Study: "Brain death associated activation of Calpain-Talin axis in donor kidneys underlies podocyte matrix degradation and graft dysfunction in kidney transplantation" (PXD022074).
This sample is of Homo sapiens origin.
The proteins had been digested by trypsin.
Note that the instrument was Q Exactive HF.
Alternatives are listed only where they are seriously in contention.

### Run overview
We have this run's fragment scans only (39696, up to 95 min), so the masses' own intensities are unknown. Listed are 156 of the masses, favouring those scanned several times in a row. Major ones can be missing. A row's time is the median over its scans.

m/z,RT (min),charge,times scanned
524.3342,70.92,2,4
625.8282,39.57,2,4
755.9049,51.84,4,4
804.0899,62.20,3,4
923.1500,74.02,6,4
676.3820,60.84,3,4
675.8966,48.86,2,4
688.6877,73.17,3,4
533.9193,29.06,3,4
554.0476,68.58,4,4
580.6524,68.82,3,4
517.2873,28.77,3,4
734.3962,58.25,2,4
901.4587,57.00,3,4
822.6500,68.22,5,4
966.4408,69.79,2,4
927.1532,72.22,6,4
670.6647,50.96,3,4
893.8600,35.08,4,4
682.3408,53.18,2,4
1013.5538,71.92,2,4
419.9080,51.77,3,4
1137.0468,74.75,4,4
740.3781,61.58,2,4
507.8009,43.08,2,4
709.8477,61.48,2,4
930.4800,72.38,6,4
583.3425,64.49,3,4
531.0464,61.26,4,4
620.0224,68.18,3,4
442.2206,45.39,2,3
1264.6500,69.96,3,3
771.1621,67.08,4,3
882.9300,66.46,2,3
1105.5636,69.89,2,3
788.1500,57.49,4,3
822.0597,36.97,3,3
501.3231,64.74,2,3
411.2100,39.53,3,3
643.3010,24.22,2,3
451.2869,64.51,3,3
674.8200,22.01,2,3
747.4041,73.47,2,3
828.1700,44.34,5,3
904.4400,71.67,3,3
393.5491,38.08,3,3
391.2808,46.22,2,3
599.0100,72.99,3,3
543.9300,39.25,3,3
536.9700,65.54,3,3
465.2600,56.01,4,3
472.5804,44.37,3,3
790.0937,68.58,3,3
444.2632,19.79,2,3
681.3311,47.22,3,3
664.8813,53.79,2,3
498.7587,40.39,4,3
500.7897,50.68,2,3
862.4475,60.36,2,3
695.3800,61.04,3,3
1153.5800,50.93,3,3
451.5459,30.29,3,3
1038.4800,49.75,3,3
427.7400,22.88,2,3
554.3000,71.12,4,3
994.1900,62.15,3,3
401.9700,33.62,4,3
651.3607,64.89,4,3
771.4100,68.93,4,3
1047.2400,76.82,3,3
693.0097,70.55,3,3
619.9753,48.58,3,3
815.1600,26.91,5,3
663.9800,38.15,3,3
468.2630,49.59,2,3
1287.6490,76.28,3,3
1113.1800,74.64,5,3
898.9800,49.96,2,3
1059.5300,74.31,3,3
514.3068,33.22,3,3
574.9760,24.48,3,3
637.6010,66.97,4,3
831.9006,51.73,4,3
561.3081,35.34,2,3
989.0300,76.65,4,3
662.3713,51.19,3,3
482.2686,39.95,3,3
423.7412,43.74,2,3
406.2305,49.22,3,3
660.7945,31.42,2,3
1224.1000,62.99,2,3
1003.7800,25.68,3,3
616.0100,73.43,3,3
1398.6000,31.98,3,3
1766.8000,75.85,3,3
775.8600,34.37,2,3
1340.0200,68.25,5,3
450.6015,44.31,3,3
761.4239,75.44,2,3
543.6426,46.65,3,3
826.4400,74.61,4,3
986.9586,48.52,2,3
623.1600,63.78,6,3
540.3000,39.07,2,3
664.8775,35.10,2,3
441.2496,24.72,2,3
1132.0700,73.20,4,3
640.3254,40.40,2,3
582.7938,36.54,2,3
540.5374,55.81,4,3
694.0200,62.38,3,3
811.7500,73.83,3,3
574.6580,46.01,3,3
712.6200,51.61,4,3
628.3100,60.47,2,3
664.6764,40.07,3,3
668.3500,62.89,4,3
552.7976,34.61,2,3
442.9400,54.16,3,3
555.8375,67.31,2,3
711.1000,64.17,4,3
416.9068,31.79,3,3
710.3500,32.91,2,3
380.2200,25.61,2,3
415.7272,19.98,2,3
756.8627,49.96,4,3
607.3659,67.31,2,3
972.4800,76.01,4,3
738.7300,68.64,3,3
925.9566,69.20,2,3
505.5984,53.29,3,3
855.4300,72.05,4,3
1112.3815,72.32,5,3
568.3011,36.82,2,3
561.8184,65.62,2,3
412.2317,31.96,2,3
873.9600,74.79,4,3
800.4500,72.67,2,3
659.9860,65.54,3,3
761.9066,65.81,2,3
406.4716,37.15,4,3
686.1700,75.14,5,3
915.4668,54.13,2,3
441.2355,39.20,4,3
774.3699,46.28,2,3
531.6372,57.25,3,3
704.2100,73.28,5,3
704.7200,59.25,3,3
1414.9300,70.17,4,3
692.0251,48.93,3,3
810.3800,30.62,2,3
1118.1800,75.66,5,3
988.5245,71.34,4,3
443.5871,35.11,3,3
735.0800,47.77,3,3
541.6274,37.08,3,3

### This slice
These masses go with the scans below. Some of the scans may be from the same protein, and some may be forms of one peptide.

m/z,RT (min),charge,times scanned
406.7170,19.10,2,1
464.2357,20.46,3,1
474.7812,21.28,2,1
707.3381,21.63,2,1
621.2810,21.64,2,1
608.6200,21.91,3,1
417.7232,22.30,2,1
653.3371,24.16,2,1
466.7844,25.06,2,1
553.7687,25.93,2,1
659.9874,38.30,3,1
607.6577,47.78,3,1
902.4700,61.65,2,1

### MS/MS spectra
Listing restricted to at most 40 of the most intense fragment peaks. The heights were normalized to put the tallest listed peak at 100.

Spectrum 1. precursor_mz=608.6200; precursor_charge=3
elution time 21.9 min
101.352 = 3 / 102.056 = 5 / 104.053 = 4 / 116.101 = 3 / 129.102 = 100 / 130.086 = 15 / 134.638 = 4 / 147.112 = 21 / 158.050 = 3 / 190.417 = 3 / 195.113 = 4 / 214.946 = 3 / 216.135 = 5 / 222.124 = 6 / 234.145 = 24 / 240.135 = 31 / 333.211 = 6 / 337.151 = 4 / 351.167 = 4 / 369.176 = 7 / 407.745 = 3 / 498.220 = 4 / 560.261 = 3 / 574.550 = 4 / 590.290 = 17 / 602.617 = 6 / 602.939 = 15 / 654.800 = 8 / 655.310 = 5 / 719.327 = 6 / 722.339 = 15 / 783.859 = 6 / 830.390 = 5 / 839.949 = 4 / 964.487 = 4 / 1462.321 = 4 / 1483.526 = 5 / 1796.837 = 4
Proposed sequence: EKEEESQNKMEEVSK
ID confidence: probable
Labelled peaks:
y(1)-H2O	129.102
b(2)-H2O	240.135
y(2)	234.145
y(1)	147.112
y(10) 2+	590.290
y(6)	722.339
prec-NH3 3+	602.939
y(1)-NH3	130.086
y(11) 2+	654.800
b(3)-H2O	369.176
y(13) 2+	783.859
y(3)	333.211
prec-H2O 3+	602.617
y(12) 2+	719.327
y(2)-H2O	216.135
a(1)	102.056
y(8)	964.487
Imm-M	104.053
b(4)-H2O	498.220

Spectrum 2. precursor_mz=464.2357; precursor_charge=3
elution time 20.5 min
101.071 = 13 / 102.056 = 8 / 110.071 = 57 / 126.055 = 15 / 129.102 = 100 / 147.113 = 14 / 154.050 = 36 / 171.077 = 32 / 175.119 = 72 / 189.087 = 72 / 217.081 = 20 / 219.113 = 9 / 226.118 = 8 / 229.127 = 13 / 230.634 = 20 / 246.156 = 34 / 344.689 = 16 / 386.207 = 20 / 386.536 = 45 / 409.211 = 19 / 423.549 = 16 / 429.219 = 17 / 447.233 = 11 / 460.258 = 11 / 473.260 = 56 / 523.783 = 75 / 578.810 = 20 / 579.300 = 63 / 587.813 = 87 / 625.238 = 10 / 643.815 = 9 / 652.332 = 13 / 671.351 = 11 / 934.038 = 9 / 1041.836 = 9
Proposed sequence: SEQTKEIDRER
ID confidence: confident
Labelled peaks:
y(9) 2+	587.813
y(8) 2+	523.783
a(2)	189.087
y(1)	175.119
y(9)-NH3 2+	579.300
y(7) 2+	473.260
y(9)-H2O 2+	578.810
b(2)	217.081
y(3) 2+	230.634
y(6) 2+	409.211
y(5) 2+	344.689
y(10) 2+	652.332
Imm-Q	101.071
y(5)-NH3	671.351
y(3)	460.258
y(10)-NH3 2+	643.815
Imm-E	102.056

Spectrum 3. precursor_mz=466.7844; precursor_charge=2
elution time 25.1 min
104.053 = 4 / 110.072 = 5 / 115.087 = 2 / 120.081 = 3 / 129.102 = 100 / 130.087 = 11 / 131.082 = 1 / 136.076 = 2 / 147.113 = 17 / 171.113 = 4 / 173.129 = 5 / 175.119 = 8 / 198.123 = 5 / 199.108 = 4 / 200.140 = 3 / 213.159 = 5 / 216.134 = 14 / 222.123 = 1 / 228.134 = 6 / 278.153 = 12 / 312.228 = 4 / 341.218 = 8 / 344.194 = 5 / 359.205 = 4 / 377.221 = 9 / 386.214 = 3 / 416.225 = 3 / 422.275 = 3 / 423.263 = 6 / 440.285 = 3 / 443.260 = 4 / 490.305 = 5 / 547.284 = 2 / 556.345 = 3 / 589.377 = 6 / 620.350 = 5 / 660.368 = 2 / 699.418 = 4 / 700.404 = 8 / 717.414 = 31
Proposed sequence: SKQVIVMK
ID confidence: confident
Labelled peaks:
y(1)-H2O	129.102
y(1)	147.113
b(2)	216.134
y(2)	278.153
y(1)-NH3	130.087
y(3)	377.221
int QVI	341.218
y(6)-NH3	700.404
y(5)	589.377
y(7) 2+	423.263
b(2)-H2O	198.123
b(3)	344.194
y(4)	490.305
Imm-M	104.053
b(2)-NH3	199.108
int VIV	312.228
b(4)	443.260
int QVIV	440.285
b(5)	556.345

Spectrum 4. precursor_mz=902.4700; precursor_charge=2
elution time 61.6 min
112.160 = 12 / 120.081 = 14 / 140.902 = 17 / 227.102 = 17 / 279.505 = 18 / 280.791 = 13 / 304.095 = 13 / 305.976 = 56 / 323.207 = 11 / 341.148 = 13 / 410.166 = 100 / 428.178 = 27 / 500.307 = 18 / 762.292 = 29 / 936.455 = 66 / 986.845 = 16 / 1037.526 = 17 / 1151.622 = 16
Proposed sequence: [Delta:H(2)C(2)]-EANSIIITPGYGLC[Carbamidomethyl]AAK
ID confidence: possible
Labelled peaks:
b(4)-H2O	410.166
y(9)	936.455
b(4)	428.178
b(2)	227.102
y(10)	1037.526
b(3)	341.148

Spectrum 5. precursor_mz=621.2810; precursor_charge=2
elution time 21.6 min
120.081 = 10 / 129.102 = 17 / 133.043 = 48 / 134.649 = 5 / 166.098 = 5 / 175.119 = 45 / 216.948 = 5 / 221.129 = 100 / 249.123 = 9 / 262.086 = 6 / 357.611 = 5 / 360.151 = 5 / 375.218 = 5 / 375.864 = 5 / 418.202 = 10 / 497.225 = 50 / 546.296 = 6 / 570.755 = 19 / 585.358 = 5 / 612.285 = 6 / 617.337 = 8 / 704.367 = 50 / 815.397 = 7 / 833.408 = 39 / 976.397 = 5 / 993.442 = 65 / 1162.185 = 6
Proposed sequence: TFC[Carbamidomethyl]ESAKQDR
ID confidence: confident
Labelled peaks:
a(2)	221.129
y(8)	993.442
y(6)	704.367
y(8) 2+	497.225
Imm-C(cam)	133.043
y(1)	175.119
y(7)	833.408
y(9) 2+	570.755
Imm-F	120.081
y(3)	418.202
b(2)	249.123
y(5)	617.337
y(7)-H2O	815.397
y(4)	546.296
prec-H2O 2+	612.285
y(8)-NH3	976.397

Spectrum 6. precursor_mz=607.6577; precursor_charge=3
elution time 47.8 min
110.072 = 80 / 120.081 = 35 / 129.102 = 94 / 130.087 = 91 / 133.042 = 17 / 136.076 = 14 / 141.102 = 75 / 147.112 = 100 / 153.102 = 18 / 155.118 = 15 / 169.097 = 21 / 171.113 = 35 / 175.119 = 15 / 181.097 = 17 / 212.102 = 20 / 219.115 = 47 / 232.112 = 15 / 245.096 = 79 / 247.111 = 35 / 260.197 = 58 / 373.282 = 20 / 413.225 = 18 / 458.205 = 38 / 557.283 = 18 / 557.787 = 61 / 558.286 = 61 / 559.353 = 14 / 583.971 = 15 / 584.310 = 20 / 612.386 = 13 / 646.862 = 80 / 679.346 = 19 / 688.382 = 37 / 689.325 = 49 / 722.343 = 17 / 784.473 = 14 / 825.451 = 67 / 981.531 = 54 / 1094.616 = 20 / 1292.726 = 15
Proposed sequence: APM[Oxidation]VNPTLGVHEADLLK
ID confidence: confident
Labelled peaks:
y(1)	147.112
y(1)-H2O	129.102
y(1)-NH3	130.087
Imm-H	110.072
y(12) 2+	646.862
int PM[Oxidation]	245.096
a(2)	141.102
y(7)	825.451
b(11)-H2O 2+	558.286
y(2)	260.197
y(9)	981.531
int M[Oxidation]V-CO	219.115
int PM[Oxidation]VN	458.205
y(6)	688.382
int LG	171.113
int M[Oxidation]V	247.111
b(2)	169.097
y(10)	1094.616
int NP	212.102
y(3)	373.282
y(7) 2+	413.225
y(12)	1292.726
y(5)	559.353

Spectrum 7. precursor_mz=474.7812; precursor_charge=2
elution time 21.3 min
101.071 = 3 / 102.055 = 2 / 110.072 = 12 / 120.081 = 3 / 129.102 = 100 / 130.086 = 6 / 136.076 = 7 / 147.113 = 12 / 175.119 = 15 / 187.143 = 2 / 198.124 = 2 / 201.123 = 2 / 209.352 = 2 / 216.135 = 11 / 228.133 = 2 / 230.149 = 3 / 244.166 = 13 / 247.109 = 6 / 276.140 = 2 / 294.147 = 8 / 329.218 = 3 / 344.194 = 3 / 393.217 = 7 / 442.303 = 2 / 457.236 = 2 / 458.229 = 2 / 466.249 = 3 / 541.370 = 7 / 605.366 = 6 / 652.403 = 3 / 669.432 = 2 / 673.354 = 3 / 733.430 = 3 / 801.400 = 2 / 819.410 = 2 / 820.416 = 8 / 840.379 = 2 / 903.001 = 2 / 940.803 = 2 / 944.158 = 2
Against scan 3, the neutral mass is about 15.99 Da heavier. Shared peaks include scan 3's b(2), b(3) and y(1). Moved by the same mass: scan 3's y(2) to 294.147, y(3) to 393.217, y(5) to 605.366.
Proposed sequence: SKQVIVM[Oxidation]K
ID confidence: confident
Labelled peaks:
y(1)-H2O	129.102
y(1)	147.113
b(2)	216.135
y(2)	294.147
y(5)-CH4SO	541.370
y(3)	393.217
y(1)-NH3	130.086
y(5)	605.366
y(3)-CH4SO	329.218
y(2)-CH4SO	230.149
Imm-Q	101.071
y(6)	733.430
b(3)	344.194
b(2)-H2O	198.124
y(4)-CH4SO	442.303
y(6)-CH4SO	669.432
y(2)-H2O	276.140

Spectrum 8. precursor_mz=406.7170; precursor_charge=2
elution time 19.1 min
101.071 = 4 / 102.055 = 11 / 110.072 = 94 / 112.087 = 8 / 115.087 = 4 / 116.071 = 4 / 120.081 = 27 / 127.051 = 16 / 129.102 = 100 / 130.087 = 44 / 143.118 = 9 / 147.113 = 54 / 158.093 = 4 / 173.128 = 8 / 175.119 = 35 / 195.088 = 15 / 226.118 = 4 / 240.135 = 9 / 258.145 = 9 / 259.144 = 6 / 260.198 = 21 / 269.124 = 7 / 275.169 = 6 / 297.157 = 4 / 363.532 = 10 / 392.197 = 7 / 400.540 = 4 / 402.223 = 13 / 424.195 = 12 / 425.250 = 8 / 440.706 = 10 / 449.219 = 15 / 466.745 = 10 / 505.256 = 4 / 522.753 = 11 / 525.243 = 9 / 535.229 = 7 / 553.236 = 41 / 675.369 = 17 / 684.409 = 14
Proposed sequence: HGGTAELK
ID confidence: confident
Labelled peaks:
y(1)-H2O	129.102
Imm-H	110.072
y(1)	147.113
y(1)-NH3	130.087
b(6)	553.236
y(2)	260.198
y(7)	675.369
b(2)	195.088
b(5)	424.195
Imm-E	102.055
a(6)	525.243
b(6)-H2O	535.229

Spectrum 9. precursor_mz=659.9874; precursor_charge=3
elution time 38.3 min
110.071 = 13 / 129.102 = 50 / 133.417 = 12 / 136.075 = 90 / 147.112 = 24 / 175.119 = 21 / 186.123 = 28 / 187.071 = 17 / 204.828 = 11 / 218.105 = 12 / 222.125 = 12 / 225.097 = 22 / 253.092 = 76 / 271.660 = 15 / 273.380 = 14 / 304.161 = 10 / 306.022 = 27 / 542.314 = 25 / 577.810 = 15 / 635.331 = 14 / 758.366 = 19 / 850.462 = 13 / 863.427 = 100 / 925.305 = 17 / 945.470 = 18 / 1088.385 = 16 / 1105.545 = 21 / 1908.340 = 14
Proposed sequence: DHPLMDDSVTPIDNRPR
ID confidence: probable
Labelled peaks:
y(15) 2+	863.427
b(2)	253.092
y(4)	542.314
a(2)	225.097
y(1)	175.119
y(13) 2+	758.366
y(4) 2+	271.660
y(10) 2+	577.810
y(11) 2+	635.331
y(7)-NH3	850.462
Imm-H	110.071

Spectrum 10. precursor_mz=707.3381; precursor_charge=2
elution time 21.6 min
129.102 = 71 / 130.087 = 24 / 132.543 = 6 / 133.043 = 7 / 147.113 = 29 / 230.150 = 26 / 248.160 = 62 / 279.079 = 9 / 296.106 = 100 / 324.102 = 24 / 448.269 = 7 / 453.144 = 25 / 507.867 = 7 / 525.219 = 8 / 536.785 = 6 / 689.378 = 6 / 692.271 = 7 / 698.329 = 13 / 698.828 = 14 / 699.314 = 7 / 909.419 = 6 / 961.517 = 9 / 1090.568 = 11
Proposed sequence: C[Carbamidomethyl]YEKEQQTVTK
ID confidence: confident
Labelled peaks:
a(2)	296.106
y(1)-H2O	129.102
y(2)	248.160
y(1)	147.113
y(2)-H2O	230.150
b(3)	453.144
b(2)	324.102
y(1)-NH3	130.087
prec-NH3 2+	698.828
prec-H2O 2+	698.329
y(9)	1090.568
y(8)	961.517
b(8)-H2O 2+	525.219
b(5)-H2O	692.271
a(1)	133.043
y(4)	448.269
y(9)-H2O 2+	536.785

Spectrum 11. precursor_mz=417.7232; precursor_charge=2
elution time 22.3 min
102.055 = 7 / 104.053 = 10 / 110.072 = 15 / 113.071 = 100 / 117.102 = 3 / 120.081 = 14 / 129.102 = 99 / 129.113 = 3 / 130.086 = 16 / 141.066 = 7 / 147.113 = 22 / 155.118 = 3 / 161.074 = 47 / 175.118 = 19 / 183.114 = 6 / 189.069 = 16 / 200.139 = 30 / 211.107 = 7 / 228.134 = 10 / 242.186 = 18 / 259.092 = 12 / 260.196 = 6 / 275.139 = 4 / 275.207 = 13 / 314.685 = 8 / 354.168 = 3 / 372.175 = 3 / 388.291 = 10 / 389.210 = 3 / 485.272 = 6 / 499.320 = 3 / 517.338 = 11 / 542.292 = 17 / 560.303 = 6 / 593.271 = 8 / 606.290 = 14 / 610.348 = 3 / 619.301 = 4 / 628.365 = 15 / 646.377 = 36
Proposed sequence: GMEELKK
ID confidence: confident
Labelled peaks:
y(1)-H2O	129.102
a(2)	161.074
y(5)	646.377
y(1)	147.113
y(1)-NH3	130.086
b(2)	189.069
y(5)-H2O	628.365
y(2)	275.207
y(4)	517.338
Imm-M	104.053
y(3)	388.291
y(5)-H2O 2+	314.685
Imm-E	102.055
y(6) 2+	389.210
y(4)-H2O	499.320
int EEL	372.175
int EEL-H2O	354.168

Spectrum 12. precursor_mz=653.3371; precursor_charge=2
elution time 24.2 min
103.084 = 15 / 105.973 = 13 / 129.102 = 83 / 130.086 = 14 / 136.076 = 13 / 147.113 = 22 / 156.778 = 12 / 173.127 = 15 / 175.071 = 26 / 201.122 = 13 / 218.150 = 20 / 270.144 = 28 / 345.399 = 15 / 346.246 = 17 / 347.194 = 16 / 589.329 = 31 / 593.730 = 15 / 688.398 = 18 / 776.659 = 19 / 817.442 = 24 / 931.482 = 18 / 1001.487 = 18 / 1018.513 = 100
Proposed sequence: SSLSNEVNEKAK
ID confidence: confident
Labelled peaks:
y(9)	1018.513
y(1)-H2O	129.102
y(5)	589.329
b(3)-H2O	270.144
b(2)	175.071
y(7)	817.442
y(1)	147.113
y(2)	218.150
y(9)-NH3	1001.487
y(8)	931.482
y(6)	688.398
y(3)	346.246
y(1)-NH3	130.086
y(2)-NH3	201.122

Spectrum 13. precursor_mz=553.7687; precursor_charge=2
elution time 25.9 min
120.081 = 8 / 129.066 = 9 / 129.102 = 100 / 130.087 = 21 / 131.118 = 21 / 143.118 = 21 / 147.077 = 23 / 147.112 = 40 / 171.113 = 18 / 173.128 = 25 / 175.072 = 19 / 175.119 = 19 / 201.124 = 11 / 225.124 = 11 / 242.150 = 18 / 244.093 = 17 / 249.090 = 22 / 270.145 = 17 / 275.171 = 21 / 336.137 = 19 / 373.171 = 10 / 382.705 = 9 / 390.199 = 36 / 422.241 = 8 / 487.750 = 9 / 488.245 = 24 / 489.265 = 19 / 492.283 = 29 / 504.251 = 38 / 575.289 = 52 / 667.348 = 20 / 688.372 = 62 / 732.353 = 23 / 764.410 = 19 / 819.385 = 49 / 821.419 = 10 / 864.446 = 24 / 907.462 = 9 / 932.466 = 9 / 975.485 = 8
Relative to scan 12, this peptide measures about 199.14 Da lighter. The peaks in common include that scan's b(2) and y(1). Shifted by that mass: that scan's y(5) to 390.199 (y(3) here), y(6) to 489.265 (y(4) here), y(8) to 732.353 (y(6) here), y(9) to 819.385 (y(7) here).
Proposed sequence: SSLSNEVNEK
ID confidence: confident
Labelled peaks:
y(1)-H2O	129.102
y(7)	819.385
y(1)	147.112
y(3)	390.199
a(2)	147.077
y(6)	732.353
y(1)-NH3	130.087
y(4)	489.265
b(2)	175.072
b(3)-H2O	270.145
y(3)-NH3	373.171
y(8)	932.466

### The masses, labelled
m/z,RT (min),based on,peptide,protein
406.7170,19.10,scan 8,HGGTAELK,SEMA4D
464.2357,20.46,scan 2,SEQTKEIDRER,TCERG1
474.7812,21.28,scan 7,SKQVIVM[Oxidation]K,NNT
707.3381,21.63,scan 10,C[Carbamidomethyl]YEKEQQTVTK,UACA
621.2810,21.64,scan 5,TFC[Carbamidomethyl]ESAKQDR,UACA
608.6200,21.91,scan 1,EKEEESQNKMEEVSK,UACA
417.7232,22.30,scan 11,GMEELKK,TCERG1
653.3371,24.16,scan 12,SSLSNEVNEKAK,UACA
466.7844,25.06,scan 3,SKQVIVMK,NNT
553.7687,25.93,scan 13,SSLSNEVNEK,UACA
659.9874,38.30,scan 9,DHPLMDDSVTPIDNRPR,SEMA4D
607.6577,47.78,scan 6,APM[Oxidation]VNPTLGVHEADLLK,NNT
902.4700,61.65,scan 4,[Delta:H(2)C(2)]-EANSIIITPGYGLC[Carbamidomethyl]AAK (only a guess),"NNT, if the peptide is right"

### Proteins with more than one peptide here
- Scans 1, 5, 10, 12 and 13: 5 peptides of Uveal autoantigen with coiled-coil domains and ankyrin repeats (UACA, Q9BZF9). These scans cover residues 451-460, 637-648, 1141-1151 and 1189-1203 of its 1416 residues.
- Scans 2 and 11: 2 peptides of Transcription elongation regulator 1 (TCERG1, O14776). These scans cover residues 580-586 and 881-891 of its 1098 residues.
- Scans 3, 6 and 7: 2 peptides of NAD(P) transhydrogenase, mitochondrial (NNT, Q13423). These scans cover residues 130-146 and 1035-1042 of its 1086 residues. Scan 4 may belong here too.
- Scans 8 and 9: 2 peptides of Semaphorin-4D (SEMA4D, Q92854). These scans cover residues 396-412 and 568-575 of its 862 residues.